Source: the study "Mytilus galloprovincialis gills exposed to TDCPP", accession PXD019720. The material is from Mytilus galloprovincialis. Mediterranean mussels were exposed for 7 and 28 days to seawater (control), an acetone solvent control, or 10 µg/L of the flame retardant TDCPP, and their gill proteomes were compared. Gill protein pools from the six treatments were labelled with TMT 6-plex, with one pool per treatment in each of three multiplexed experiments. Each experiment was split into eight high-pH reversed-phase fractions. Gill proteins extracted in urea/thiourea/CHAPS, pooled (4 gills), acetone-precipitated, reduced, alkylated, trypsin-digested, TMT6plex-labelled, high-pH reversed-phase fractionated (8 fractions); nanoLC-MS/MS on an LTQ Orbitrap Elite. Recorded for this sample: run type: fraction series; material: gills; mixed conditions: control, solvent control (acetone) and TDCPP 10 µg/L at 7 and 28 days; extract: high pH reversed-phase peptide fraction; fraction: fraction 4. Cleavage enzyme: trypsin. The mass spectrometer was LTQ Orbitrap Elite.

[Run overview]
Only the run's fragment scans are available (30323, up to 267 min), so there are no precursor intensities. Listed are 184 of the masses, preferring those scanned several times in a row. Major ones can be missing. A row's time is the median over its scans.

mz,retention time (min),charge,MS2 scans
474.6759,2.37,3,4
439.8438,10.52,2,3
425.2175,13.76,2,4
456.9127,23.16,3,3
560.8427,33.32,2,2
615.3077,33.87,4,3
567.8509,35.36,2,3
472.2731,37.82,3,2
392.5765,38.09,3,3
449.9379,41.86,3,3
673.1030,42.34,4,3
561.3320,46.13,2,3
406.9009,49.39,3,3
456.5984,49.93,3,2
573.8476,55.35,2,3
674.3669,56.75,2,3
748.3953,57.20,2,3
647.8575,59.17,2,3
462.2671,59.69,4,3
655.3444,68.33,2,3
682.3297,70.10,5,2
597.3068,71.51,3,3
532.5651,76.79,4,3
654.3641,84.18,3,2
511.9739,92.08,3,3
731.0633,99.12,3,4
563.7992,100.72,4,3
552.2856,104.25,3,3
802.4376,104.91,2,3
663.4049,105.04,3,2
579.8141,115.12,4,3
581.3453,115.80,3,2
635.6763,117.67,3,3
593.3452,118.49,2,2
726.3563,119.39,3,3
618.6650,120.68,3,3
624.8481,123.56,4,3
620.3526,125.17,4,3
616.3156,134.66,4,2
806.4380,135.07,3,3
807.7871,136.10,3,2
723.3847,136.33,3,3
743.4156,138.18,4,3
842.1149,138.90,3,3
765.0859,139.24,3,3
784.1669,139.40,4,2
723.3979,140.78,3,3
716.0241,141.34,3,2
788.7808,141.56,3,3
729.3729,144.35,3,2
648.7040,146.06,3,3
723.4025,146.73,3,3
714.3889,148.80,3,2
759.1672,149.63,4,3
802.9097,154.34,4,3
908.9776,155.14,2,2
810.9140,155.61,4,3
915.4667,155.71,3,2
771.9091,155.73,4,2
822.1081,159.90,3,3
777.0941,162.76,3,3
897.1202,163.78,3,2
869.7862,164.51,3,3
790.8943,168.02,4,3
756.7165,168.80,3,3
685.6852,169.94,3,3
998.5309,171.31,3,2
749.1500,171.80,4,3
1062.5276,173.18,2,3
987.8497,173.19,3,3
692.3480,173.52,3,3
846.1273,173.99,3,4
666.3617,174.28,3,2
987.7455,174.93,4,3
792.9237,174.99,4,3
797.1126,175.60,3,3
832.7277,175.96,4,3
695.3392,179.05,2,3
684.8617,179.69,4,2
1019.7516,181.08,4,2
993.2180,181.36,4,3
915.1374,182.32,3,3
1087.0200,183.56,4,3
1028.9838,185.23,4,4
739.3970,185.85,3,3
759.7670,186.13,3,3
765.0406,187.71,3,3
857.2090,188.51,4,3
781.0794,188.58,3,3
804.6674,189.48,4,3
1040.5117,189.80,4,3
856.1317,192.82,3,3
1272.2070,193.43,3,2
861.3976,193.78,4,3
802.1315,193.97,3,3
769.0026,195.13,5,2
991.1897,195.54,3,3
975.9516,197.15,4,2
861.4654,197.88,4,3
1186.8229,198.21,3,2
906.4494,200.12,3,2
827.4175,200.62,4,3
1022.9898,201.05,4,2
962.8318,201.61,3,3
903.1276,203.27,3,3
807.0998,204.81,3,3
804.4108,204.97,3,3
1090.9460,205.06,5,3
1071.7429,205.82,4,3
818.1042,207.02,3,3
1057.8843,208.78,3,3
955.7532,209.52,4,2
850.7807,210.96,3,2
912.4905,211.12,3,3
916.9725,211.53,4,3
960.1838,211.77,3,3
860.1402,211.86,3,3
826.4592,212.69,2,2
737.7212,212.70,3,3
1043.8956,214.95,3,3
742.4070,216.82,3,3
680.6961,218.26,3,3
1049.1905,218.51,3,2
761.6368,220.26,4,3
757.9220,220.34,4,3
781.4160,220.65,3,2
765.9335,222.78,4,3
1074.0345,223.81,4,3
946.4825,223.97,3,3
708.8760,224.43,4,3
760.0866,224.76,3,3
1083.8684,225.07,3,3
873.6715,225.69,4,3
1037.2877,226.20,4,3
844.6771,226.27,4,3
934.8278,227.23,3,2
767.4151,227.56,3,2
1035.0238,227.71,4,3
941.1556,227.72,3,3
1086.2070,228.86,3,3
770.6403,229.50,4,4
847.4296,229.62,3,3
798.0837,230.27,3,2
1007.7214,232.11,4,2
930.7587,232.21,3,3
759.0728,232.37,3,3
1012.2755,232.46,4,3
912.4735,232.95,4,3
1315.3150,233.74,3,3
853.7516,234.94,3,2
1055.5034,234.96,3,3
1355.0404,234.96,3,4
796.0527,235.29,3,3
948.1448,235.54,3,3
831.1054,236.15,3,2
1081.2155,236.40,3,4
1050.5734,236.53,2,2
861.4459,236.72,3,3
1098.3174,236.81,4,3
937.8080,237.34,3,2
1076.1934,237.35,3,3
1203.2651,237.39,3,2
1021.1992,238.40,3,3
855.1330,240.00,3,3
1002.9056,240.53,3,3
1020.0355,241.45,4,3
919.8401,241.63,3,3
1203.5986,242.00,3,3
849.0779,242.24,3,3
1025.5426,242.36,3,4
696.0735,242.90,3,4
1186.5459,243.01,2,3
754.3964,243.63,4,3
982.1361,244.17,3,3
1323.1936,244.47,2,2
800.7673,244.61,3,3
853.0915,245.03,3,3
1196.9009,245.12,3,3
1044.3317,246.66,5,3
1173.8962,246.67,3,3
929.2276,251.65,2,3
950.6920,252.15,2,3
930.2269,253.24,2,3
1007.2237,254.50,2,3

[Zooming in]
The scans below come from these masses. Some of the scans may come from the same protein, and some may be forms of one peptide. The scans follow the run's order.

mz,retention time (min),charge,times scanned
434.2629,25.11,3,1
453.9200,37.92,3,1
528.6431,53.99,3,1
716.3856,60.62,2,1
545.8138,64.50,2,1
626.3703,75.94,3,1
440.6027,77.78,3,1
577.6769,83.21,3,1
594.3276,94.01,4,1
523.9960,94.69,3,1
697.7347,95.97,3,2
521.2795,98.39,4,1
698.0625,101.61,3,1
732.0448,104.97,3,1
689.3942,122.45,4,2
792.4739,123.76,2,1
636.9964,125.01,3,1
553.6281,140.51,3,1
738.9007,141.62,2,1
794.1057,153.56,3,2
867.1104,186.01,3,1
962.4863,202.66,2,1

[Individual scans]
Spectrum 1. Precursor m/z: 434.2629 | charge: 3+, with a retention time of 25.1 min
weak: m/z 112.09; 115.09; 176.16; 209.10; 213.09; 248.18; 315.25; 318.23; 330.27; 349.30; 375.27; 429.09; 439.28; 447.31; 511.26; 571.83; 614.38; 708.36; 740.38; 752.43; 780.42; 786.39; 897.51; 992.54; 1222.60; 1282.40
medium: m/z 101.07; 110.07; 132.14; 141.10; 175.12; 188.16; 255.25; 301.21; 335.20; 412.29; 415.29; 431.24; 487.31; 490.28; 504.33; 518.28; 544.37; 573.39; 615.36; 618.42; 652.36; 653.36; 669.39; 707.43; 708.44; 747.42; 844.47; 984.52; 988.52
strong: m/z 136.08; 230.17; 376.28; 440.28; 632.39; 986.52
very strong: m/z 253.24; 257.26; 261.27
Leading candidate: [TMT6plex]-ARPDQQK[TMT6plex] - 0.99
Peak identities: 101.07 Imm-Q | 112.09 Imm-R-NH3 | 230.17 intact tag | 301.21 b1 | 335.20 b4 2+ | 376.28 y1 | 440.28 b2-NH3 | 487.31 y2-NH3 | 504.33 y2 | 614.38 y3-H2O | 615.36 y3-NH3 | 632.39 y3 | 652.36 b4-NH3 | 669.39 b4 | 747.42 y4 | 780.42 b5-NH3 | 844.47 y5

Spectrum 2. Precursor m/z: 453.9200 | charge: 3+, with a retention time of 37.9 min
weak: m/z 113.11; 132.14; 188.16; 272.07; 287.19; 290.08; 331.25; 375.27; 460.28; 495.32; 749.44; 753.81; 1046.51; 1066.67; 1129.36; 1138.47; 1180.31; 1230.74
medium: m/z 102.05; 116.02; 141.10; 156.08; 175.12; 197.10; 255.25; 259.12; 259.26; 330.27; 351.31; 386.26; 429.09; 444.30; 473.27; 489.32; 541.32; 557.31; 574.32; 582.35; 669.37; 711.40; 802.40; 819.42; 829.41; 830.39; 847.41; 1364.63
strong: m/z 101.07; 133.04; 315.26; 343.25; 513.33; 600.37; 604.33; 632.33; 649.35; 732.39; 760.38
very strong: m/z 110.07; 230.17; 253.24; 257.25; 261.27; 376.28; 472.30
Leading candidate: [TMT6plex]-IEC[Carbamidomethyl]QSHK[TMT6plex] - 0.99
Peak identities: 101.07 Imm-Q | 102.05 Imm-E | 110.07 Imm-H | 133.04 Imm-C(cam) | 230.17 intact tag | 272.07 internal-EC[Carbamidomethyl]-H2O | 290.08 internal-EC[Carbamidomethyl] | 315.26 a1 | 343.25 b1 | 376.28 y1 | 444.30 a2 | 472.30 b2 | 495.32 y2-H2O | 513.33 y2 | 582.35 y3-H2O | 600.37 y3 | 604.33 a3 | 632.33 b3 | 711.40 y4-NH3 | 732.39 a4 | 760.38 b4 | 819.42 a5 | 829.41 b5-H2O | 830.39 b5-NH3 | 847.41 b5

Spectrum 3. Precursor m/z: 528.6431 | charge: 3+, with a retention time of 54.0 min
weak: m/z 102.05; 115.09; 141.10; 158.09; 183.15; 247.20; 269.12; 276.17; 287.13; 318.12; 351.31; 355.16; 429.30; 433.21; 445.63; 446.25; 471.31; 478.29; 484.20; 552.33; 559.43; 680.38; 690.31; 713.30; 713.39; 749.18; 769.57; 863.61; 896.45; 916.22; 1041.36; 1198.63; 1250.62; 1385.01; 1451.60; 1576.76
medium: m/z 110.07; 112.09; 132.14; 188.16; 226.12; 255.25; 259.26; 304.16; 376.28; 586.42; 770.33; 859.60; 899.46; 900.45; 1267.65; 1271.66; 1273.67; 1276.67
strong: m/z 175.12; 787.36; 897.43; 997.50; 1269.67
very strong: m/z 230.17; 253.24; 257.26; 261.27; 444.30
Leading candidate: [TMT6plex]-K[TMT6plex]PIPQEEER - 0.99
Peak identities: 102.05 Imm-E | 112.09 Imm-R-NH3 | 158.09 y1-NH3 | 175.12 y1 | 230.17 intact tag | 287.13 y2-NH3 | 304.16 y2 | 433.21 y3 | 559.43 a1 | 690.31 y5 | 769.57 a3 | 770.33 y6-NH3 | 787.36 y6 | 900.45 y7 | 997.50 y8

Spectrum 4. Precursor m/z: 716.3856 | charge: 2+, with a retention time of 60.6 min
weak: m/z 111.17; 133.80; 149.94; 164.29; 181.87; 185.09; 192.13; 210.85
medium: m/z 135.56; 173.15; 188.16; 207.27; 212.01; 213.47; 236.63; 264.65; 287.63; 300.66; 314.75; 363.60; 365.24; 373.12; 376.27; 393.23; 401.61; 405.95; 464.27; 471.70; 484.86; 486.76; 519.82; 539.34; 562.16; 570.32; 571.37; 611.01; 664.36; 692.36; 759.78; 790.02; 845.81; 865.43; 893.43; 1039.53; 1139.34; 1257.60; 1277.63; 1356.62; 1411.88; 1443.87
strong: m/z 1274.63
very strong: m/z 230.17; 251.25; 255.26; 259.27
Leading candidate: [TMT6plex]-YANNSNYK[TMT6plex] - 0.65; alternatively anything else - 0.35
Peak identities: 230.17 intact tag | 365.24 a1 | 376.27 y1 | 393.23 b1 | 464.27 b2 | 539.34 y2 | 664.36 a4 | 692.36 b4 | 893.43 b6 | 1039.53 y7

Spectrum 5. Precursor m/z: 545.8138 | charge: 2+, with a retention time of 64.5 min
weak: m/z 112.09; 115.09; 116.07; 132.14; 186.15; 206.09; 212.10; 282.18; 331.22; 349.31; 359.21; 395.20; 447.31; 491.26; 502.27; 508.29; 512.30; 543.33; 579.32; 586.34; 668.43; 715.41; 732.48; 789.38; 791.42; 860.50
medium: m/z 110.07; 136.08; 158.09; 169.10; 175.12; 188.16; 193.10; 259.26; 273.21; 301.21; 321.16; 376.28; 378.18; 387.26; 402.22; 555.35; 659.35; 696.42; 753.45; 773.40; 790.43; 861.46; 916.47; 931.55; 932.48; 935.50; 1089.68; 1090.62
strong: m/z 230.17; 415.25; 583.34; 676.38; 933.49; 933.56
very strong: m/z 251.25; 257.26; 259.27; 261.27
Leading candidate: [TMT6plex]-ANPALGYR - 0.99
Peak identities: 112.09 Imm-R-NH3 | 136.08 Imm-Y | 158.09 y1-NH3 | 175.12 y1 | 230.17 intact tag | 273.21 a1 | 282.18 internal-PAL | 301.21 b1 | 321.16 y2-NH3 | 378.18 y3-NH3 | 387.26 a2 | 395.20 y3 | 415.25 b2 | 491.26 y4-NH3 | 502.27 internal-PALGY | 508.29 y4 | 512.30 b3 | 555.35 a4 | 579.32 y5 | 583.34 b4 | 659.35 y6-NH3 | 668.43 a5 | 676.38 y6 | 696.42 b5 | 753.45 b6 | 773.40 y7-NH3 | 790.43 y7 | 1090.62 parent

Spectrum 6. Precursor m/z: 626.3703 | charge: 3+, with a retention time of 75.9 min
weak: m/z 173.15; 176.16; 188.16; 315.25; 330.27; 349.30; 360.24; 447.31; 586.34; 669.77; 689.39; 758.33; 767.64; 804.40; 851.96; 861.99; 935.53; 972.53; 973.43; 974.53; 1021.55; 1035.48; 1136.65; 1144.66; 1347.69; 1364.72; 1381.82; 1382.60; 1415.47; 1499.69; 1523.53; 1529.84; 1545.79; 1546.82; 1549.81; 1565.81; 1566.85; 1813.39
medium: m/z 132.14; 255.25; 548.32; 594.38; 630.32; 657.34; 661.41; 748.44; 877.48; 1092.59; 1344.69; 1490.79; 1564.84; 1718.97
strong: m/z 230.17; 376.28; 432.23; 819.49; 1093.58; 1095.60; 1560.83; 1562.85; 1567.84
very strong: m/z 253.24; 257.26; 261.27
Leading candidate: [Acetyl]-ADK[TMT6plex]GK[TMT6plex]ESIGDK[TMT6plex] - 0.85; alternatively anything else - 0.15
Peak identities: 230.17 intact tag | 376.28 y1 | 548.32 y3 | 586.34 b3 | 661.41 y4 | 748.44 y5 | 877.48 y6

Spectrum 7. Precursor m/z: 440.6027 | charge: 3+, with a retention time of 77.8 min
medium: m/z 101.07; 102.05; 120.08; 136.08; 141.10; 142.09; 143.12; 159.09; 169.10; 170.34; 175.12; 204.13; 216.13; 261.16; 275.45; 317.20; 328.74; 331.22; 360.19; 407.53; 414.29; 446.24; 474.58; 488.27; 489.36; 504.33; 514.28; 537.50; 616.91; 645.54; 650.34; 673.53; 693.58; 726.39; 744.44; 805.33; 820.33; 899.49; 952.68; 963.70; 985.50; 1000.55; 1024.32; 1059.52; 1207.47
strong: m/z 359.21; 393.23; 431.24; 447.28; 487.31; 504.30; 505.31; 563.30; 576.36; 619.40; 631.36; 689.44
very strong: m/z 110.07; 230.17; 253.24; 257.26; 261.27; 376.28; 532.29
Leading candidate: [TMT6plex]-SNTVLAEK[TMT6plex] - 0.99
Peak identities: 102.05 Imm-E | 230.17 intact tag | 317.20 b1 | 376.28 y1 | 431.24 b2 | 487.31 y2-H2O | 504.30 a3 | 505.31 y2 | 514.28 b3-H2O | 532.29 b3 | 576.36 y3 | 631.36 b4 | 689.44 y4 | 744.44 b5

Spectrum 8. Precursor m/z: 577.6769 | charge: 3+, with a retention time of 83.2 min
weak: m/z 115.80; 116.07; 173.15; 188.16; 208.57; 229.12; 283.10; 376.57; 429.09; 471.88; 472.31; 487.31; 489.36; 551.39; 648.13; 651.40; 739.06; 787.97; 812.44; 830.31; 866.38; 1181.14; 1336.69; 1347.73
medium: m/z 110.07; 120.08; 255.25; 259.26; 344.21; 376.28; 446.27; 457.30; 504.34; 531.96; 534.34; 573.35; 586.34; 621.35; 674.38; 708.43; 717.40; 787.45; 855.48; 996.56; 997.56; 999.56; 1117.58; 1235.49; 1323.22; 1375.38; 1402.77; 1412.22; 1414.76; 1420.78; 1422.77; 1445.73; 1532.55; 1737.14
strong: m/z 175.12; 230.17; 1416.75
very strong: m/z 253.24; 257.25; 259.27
Leading candidate: [TMT6plex]-NLENK[TMT6plex]VEVTAR - 0.90
Peak identities: 175.12 y1 | 230.17 intact tag | 344.21 b1 | 446.27 y4 | 457.30 b2 | 573.35 y8 2+ | 586.34 b3 | 674.38 y6

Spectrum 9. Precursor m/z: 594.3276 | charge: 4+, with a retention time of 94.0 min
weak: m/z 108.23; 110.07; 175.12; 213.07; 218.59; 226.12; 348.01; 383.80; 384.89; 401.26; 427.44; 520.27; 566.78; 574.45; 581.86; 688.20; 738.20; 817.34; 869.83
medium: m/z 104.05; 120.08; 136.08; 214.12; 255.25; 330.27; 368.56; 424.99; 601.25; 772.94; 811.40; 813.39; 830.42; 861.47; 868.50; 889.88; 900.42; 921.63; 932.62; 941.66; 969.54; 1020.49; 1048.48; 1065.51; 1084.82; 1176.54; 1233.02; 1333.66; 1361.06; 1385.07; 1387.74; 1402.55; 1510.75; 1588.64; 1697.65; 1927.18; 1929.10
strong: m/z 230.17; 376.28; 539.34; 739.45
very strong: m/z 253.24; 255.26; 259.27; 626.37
Leading candidate: [TMT6plex]-VRDDDSMK[TMT6plex]TEISYK[TMT6plex] - 0.99
Peak identities: 104.05 Imm-M | 136.08 Imm-Y | 230.17 intact tag | 376.28 y1 | 539.34 y2 | 626.37 y3 | 739.45 y4 | 772.94 y9 2+ | 813.39 b5-NH3 | 830.42 b5 | 868.50 y5 | 900.42 b6-NH3 | 969.54 y6 | 1020.49 a7 | 1048.48 b7 | 1387.74 b8-H2O

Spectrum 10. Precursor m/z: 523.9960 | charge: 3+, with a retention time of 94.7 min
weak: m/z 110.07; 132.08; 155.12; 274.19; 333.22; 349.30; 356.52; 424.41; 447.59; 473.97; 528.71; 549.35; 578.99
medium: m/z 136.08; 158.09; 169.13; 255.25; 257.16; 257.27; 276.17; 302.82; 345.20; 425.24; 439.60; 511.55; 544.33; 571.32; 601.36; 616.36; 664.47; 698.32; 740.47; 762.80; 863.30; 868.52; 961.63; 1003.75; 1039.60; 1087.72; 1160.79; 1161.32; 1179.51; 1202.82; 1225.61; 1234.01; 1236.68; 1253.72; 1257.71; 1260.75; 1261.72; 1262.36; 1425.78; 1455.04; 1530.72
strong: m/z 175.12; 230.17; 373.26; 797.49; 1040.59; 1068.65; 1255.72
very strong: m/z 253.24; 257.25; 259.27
Leading candidate: [TMT6plex]-DK[TMT6plex]APVIDVVR - 0.99
Peak identities: 158.09 y1-NH3 | 175.12 y1 | 230.17 intact tag | 257.16 y2-NH3 | 274.19 y2 | 345.20 b1 | 373.26 y3 | 601.36 y5 | 797.49 y7 | 868.52 y8

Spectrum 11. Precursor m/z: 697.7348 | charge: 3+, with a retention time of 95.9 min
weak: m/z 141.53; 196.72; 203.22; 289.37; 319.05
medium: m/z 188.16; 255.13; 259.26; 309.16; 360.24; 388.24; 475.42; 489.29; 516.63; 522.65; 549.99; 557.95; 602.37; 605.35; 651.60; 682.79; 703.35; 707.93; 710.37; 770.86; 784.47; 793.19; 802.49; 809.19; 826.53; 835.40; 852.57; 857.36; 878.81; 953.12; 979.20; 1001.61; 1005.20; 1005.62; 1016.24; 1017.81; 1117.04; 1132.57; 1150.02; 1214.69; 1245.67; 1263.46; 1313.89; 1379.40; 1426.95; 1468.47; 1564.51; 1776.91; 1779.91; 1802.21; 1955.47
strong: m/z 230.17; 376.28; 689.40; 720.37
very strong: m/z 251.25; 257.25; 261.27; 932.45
Leading candidate: [TMT6plex]-SATISLK[TMT6plex]PDDNDK[TMT6plex] - 0.99
Peak identities: 230.17 intact tag | 360.24 a2 | 376.28 y1 | 388.24 b2 | 489.29 b3 | 602.37 b4 | 605.35 y3 | 689.40 b5 | 720.37 y4 | 784.47 b6-H2O | 802.49 b6 | 835.40 y5 | 932.45 y6

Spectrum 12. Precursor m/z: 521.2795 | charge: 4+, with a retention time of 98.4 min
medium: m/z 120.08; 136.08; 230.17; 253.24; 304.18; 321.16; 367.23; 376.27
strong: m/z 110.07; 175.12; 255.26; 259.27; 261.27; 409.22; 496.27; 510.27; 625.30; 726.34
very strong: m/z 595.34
Leading candidate: [TMT6plex]-HEVPPHVFAITDTAYR - 0.99
Peak identities: 110.07 Imm-H | 120.08 Imm-F | 136.08 Imm-Y | 175.12 y1 | 230.17 intact tag | 321.16 y2-NH3 | 367.23 b1 | 409.22 y3 | 496.27 b2 | 510.27 y4 | 595.34 b3 | 625.30 y5 | 726.34 y6

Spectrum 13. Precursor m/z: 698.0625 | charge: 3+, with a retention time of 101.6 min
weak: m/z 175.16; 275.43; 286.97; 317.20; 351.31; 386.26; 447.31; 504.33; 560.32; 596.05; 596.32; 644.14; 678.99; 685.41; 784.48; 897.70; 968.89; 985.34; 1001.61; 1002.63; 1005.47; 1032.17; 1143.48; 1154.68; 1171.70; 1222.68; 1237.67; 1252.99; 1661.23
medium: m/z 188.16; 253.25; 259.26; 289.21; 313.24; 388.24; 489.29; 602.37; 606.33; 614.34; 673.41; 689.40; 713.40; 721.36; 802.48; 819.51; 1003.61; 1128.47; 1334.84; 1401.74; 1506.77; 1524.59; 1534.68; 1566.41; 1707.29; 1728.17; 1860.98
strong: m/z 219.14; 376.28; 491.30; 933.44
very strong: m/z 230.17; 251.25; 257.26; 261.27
Compared with scan 11, this peptide measures about 0.98 Da heavier. The peaks in common include scan 11's b2, b3, b4, b5, b6 and y1. Shifted by that mass: that scan's y3 to 606.33, y4 to 721.36, y6 to 933.44.
Leading candidate: [TMT6plex]-SATISLK[TMT6plex]PDDN[Deamidated]DK[TMT6plex] - 0.99
Peak identities: 230.17 intact tag | 289.21 a1 | 317.20 b1 | 376.28 y1 | 388.24 b2 | 489.29 b3 | 491.30 y2 | 602.37 b4 | 606.33 y3 | 689.40 b5 | 721.36 y4 | 784.48 b6-H2O | 802.48 b6 | 933.44 y6

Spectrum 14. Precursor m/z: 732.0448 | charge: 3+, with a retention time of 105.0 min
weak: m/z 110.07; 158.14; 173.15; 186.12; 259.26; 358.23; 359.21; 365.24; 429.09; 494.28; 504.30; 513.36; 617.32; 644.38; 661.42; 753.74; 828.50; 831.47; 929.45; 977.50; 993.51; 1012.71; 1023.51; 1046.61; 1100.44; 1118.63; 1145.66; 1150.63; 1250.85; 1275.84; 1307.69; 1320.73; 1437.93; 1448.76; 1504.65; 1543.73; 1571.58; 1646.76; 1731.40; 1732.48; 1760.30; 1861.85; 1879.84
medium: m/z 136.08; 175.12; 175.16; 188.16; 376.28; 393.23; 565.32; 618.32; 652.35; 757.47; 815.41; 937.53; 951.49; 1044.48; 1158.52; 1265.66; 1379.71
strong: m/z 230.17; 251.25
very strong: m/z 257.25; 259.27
Leading candidate: [TMT6plex]-YTASYNDNVFEK[TMT6plex]ER - 0.99
Peak identities: 136.08 Imm-Y | 175.12 y1 | 230.17 intact tag | 365.24 a1 | 393.23 b1 | 494.28 b2 | 565.32 b3 | 644.38 y3-NH3 | 652.35 b4 | 661.42 y3 | 815.41 b5 | 929.45 b6 | 937.53 y5 | 1044.48 b7 | 1150.63 y7 | 1158.52 b8 | 1265.66 y8 | 1379.71 y9

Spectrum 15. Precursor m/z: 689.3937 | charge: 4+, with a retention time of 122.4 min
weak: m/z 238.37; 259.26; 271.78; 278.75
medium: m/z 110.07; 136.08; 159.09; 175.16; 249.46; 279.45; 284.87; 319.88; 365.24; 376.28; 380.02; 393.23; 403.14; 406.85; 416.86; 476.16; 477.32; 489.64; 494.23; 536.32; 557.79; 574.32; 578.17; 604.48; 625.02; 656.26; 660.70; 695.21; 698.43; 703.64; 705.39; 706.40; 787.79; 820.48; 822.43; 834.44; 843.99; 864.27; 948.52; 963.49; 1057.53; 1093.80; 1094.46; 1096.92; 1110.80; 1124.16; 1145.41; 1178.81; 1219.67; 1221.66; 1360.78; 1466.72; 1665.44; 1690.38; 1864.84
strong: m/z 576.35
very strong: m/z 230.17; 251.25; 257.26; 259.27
Leading candidate: [TMT6plex]-YIAEIEK[TMT6plex]EK[TMT6plex]EEEAEK[TMT6plex] - 0.90
Peak identities: 136.08 Imm-Y | 230.17 intact tag | 365.24 a1 | 376.28 y1 | 393.23 b1 | 576.35 y3 | 705.39 y4 | 706.40 b4 | 834.44 y5 | 948.52 b6 | 963.49 y6

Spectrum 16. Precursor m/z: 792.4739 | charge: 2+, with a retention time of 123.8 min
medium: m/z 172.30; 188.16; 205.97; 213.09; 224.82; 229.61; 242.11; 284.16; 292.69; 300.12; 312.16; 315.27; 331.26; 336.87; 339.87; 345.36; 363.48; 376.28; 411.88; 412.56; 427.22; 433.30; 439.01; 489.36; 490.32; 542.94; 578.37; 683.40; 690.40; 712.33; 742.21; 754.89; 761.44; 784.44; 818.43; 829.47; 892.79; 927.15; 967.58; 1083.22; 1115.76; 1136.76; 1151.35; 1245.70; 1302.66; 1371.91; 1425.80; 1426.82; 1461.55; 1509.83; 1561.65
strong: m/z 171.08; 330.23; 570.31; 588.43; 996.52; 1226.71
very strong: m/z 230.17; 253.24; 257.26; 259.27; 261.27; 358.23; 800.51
Leading candidate: [TMT6plex]-QPDLTPDVIK[TMT6plex] - 0.99
Peak identities: 230.17 intact tag | 312.16 internal-PDV | 330.23 a1 | 358.23 b1 | 376.28 y1 | 427.22 internal-PDLT | 489.36 y2 | 570.31 b3 | 588.43 y3 | 683.40 b4 | 784.44 b5 | 800.51 y5 | 996.52 b7 | 1226.71 y9

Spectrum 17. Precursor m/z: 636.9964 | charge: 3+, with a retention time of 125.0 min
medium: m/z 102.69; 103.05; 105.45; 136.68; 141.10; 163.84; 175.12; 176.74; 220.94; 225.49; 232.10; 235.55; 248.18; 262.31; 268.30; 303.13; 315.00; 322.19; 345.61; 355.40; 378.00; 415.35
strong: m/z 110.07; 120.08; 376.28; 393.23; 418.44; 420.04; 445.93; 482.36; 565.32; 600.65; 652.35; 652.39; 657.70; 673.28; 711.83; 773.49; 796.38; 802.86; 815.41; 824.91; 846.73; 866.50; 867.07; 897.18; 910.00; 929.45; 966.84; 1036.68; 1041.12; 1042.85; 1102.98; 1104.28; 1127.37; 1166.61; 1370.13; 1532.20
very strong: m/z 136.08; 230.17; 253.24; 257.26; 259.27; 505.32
Against scan 14, this peptide measures about 285.15 Da lighter. The peaks in common include scan 14's b1, b3, b4, b5 and b6. Moved by the same mass: scan 14's y3 to 376.28 (y1 here), y5 to 652.39 (y3 here).
Leading candidate: [TMT6plex]-YTASYNDNVFEK[TMT6plex] - 0.99
Peak identities: 120.08 Imm-F | 136.08 Imm-Y | 230.17 intact tag | 376.28 y1 | 393.23 b1 | 505.32 y2 | 565.32 b3 | 652.35 b4 | 652.39 y3 | 815.41 b5 | 929.45 b6

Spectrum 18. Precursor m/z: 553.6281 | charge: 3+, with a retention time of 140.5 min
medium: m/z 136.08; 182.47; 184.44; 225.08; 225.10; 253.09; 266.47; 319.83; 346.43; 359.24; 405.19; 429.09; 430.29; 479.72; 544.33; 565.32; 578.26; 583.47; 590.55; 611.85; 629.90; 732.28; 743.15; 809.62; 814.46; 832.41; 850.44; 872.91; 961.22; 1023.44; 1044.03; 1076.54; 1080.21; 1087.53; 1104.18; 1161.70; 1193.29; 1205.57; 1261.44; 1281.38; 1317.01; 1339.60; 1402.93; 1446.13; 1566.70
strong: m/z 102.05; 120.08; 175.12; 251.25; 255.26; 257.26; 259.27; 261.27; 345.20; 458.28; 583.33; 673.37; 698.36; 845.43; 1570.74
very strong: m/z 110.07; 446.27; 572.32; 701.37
Leading candidate: [TMT6plex]-DLNELFDHSALR - 0.99
Peak identities: 102.05 Imm-E | 110.07 Imm-H | 120.08 Imm-F | 175.12 y1 | 225.10 internal-HS | 253.09 internal-DH | 345.20 b1 | 359.24 y3 | 430.29 a2 | 446.27 y4 | 458.28 b2 | 544.33 a3 | 565.32 y5-H2O | 572.32 b3 | 583.33 y5 | 673.37 a4 | 698.36 y6 | 701.37 b4 | 814.46 b5 | 845.43 y7 | 1076.54 b7

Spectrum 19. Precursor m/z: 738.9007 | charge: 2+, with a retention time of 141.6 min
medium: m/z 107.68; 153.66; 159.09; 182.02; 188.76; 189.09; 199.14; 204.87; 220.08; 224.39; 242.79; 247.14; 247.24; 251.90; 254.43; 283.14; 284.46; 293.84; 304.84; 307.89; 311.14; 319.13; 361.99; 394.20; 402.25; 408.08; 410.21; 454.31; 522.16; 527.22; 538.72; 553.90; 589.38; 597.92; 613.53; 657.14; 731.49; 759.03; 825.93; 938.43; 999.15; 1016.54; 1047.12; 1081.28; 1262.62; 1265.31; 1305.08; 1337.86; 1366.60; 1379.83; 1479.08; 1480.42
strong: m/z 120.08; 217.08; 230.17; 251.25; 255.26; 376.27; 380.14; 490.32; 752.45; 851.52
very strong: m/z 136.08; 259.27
Leading candidate: TDYFVVYVNK[TMT6plex] - 0.99
Peak identities: 120.08 Imm-F | 136.08 Imm-Y | 189.09 a2 | 217.08 b2 | 230.17 intact tag | 376.27 y1 | 380.14 b3 | 410.21 internal-YFV | 490.32 y2 | 527.22 b4 | 589.38 y3 | 752.45 y4 | 851.52 y5

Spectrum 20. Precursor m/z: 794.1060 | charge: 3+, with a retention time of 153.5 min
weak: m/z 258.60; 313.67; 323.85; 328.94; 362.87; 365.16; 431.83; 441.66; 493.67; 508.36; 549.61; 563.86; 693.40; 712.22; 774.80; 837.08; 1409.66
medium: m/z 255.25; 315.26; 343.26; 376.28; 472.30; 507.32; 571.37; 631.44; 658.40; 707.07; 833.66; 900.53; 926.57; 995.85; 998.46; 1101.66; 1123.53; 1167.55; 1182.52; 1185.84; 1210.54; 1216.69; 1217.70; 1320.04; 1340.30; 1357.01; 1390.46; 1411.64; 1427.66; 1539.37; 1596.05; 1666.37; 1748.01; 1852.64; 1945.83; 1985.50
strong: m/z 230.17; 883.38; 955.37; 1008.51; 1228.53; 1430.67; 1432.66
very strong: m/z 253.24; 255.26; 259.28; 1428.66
Leading candidate: [TMT6plex]-IEVSLEK[TMT6plex]N[Deamidated]GEEWMK[TMT6plex] - 0.90
Peak identities: 230.17 intact tag | 315.26 a1 | 343.26 b1 | 376.28 y1 | 472.30 b2 | 507.32 y2 | 571.37 b3 | 658.40 b4 | 693.40 y3 | 900.53 b6 | 1008.51 y6 | 1123.53 y7

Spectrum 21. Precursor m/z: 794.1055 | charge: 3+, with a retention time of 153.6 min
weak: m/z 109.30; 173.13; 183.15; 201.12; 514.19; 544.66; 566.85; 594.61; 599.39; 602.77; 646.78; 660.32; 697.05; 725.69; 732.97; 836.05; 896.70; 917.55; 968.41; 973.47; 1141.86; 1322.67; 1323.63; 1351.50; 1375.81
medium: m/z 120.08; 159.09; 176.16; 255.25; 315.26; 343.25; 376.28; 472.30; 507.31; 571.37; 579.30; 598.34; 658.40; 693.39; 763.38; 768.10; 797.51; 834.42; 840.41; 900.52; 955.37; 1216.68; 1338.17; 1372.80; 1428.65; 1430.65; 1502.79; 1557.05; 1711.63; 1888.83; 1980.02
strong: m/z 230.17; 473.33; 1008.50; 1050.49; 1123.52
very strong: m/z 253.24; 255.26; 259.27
Same precursor as scan 20 and at about the same time. The peaks in common include that scan's b3, b4, b6, y1, y2, y3, y6 and y7.
Leading candidate: [TMT6plex]-IEVSLEK[TMT6plex]N[Deamidated]GEEWMK[TMT6plex] - 0.90
Peak identities: 159.09 Imm-W | 230.17 intact tag | 315.26 a1 | 343.25 b1 | 376.28 y1 | 472.30 b2 | 507.31 y2 | 571.37 b3 | 658.40 b4 | 693.39 y3 | 900.52 b6 | 1008.50 y6 | 1123.52 y7 | 1372.80 b8

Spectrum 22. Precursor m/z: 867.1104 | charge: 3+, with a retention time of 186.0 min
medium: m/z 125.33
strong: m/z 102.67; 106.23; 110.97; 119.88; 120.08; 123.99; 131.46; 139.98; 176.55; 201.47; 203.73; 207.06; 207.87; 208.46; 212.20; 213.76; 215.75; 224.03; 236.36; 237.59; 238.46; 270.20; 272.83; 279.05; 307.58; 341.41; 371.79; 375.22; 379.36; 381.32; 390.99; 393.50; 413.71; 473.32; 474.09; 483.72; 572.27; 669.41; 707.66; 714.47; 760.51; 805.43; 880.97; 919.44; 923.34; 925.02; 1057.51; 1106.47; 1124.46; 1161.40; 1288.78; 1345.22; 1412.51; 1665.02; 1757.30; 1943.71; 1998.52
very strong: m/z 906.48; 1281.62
Leading candidate: [TMT6plex]-IAFEDTIAEVPGAHAIDC[Carbamidomethyl]VWR - 0.60; alternatively anything else - 0.40
Peak identities: 120.08 Imm-F | 805.43 b5 | 906.48 b6 | 919.44 y7 | 1281.62 y11

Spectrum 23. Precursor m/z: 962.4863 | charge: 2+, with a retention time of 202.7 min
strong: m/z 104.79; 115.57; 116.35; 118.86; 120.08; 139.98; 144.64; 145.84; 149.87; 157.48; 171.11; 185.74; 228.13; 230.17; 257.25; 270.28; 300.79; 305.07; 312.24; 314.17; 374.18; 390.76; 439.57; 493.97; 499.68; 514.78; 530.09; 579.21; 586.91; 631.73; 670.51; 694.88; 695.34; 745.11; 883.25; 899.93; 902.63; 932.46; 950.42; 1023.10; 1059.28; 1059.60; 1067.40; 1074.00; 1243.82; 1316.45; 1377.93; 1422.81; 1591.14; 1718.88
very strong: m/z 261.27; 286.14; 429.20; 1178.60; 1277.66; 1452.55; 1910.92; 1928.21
Leading candidate: [Acetyl]-TGLDAFVGSWQEQSK[TMT6plex] - 0.90
Peak identities: 120.08 Imm-F | 230.17 intact tag | 314.17 b3 | 429.20 b4 | 1178.60 y8 | 1277.66 y9

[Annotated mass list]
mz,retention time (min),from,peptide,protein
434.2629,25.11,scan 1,[TMT6plex]-ARPDQQK[TMT6plex],Arp2/3 complex 34 kDa subunit (A0A8B6CTE1)
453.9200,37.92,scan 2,[TMT6plex]-IEC[Carbamidomethyl]QSHK[TMT6plex],Proteasome subunit alpha type (A0A8B6HUT7)
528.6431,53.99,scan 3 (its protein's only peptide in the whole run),[TMT6plex]-K[TMT6plex]PIPQEEER,Synaptic plasticity regulator PANTS (A0A8B6C5Z0) (rests on one peptide)
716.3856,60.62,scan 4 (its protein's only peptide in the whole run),[TMT6plex]-YANNSNYK[TMT6plex] (uncertain),"Protein mago nashi (A0A8B6DB10), if the peptide is right (rests on one peptide)"
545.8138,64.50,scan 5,[TMT6plex]-ANPALGYR,Sodium/potassium-transporting ATPase subunit beta (A0A8B6G2E0)
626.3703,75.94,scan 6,[Acetyl]-ADK[TMT6plex]GK[TMT6plex]ESIGDK[TMT6plex],Sodium/potassium-transporting ATPase subunit beta (A0A8B6G2E0)
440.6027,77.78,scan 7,[TMT6plex]-SNTVLAEK[TMT6plex],CD80-like immunoglobulin C2-set domain-containing protein (A0A8B6GVE1)
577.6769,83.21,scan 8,[TMT6plex]-NLENK[TMT6plex]VEVTAR,Amine oxidase domain-containing protein (A0A8B6G0D3)
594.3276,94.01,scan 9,[TMT6plex]-VRDDDSMK[TMT6plex]TEISYK[TMT6plex],CD80-like immunoglobulin C2-set domain-containing protein (A0A8B6GVE1)
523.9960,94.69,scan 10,[TMT6plex]-DK[TMT6plex]APVIDVVR,Large ribosomal subunit protein uL15 (A0A8B6G5G8)
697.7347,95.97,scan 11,[TMT6plex]-SATISLK[TMT6plex]PDDNDK[TMT6plex],CD80-like immunoglobulin C2-set domain-containing protein (A0A8B6GVE1)
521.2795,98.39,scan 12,[TMT6plex]-HEVPPHVFAITDTAYR,Myosin heavy chain (A0A8B6F4D6)
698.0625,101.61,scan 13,[TMT6plex]-SATISLK[TMT6plex]PDDN[Deamidated]DK[TMT6plex],CD80-like immunoglobulin C2-set domain-containing protein (A0A8B6GVE1)
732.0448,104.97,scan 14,[TMT6plex]-YTASYNDNVFEK[TMT6plex]ER,peptidylprolyl isomerase (A0A8B6G566)
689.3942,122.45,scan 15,[TMT6plex]-YIAEIEK[TMT6plex]EK[TMT6plex]EEEAEK[TMT6plex],Proteasome subunit alpha type (A0A8B6HUT7)
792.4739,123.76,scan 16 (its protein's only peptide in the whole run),[TMT6plex]-QPDLTPDVIK[TMT6plex],Methylthioribose-1-phosphate isomerase (A0A8B6H6X0) (rests on one peptide)
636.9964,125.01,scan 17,[TMT6plex]-YTASYNDNVFEK[TMT6plex],peptidylprolyl isomerase (A0A8B6G566)
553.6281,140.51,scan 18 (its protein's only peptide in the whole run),[TMT6plex]-DLNELFDHSALR,KICSTOR subunit 2 (A0A8B6HCD5) (rests on one peptide)
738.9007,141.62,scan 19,TDYFVVYVNK[TMT6plex],CD80-like immunoglobulin C2-set domain-containing protein (A0A8B6GVE1)
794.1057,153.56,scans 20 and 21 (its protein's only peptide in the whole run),[TMT6plex]-IEVSLEK[TMT6plex]N[Deamidated]GEEWMK[TMT6plex],C1q domain-containing protein (A0A8B6DVP0) (rests on one peptide)
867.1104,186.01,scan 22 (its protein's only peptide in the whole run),[TMT6plex]-IAFEDTIAEVPGAHAIDC[Carbamidomethyl]VWR (uncertain),"Caveolin (A0A3L5TTF9), if the peptide is right (rests on one peptide)"
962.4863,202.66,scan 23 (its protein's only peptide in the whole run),[Acetyl]-TGLDAFVGSWQEQSK[TMT6plex],"Fatty acid-binding protein 7, brain (A0A8B6CDJ8) (rests on one peptide)"

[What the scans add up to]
- Scans 2 and 15: 2 peptides of Proteasome subunit alpha type (MGAL_10B051070, A0A8B6HUT7). These scans cover residues 91-97 and 230-244 of its 249 residues.
- Scans 5 and 6: 2 peptides of Sodium/potassium-transporting ATPase subunit beta (MGAL_10B069418, A0A8B6G2E0). These scans cover residues 2-12 and 81-88 of its 324 residues.
- Scans 7, 9, 11, 13 and 19: 4 peptides of CD80-like immunoglobulin C2-set domain-containing protein (MGAL_10B046992, A0A8B6GVE1). These scans cover residues 122-129, 217-229, 237-250 and 340-349 of its 387 residues.
- Scans 14 and 17: 2 peptides of peptidylprolyl isomerase (MGAL_10B081789, A0A8B6G566). These scans cover residues 164-177 of its 193 residues.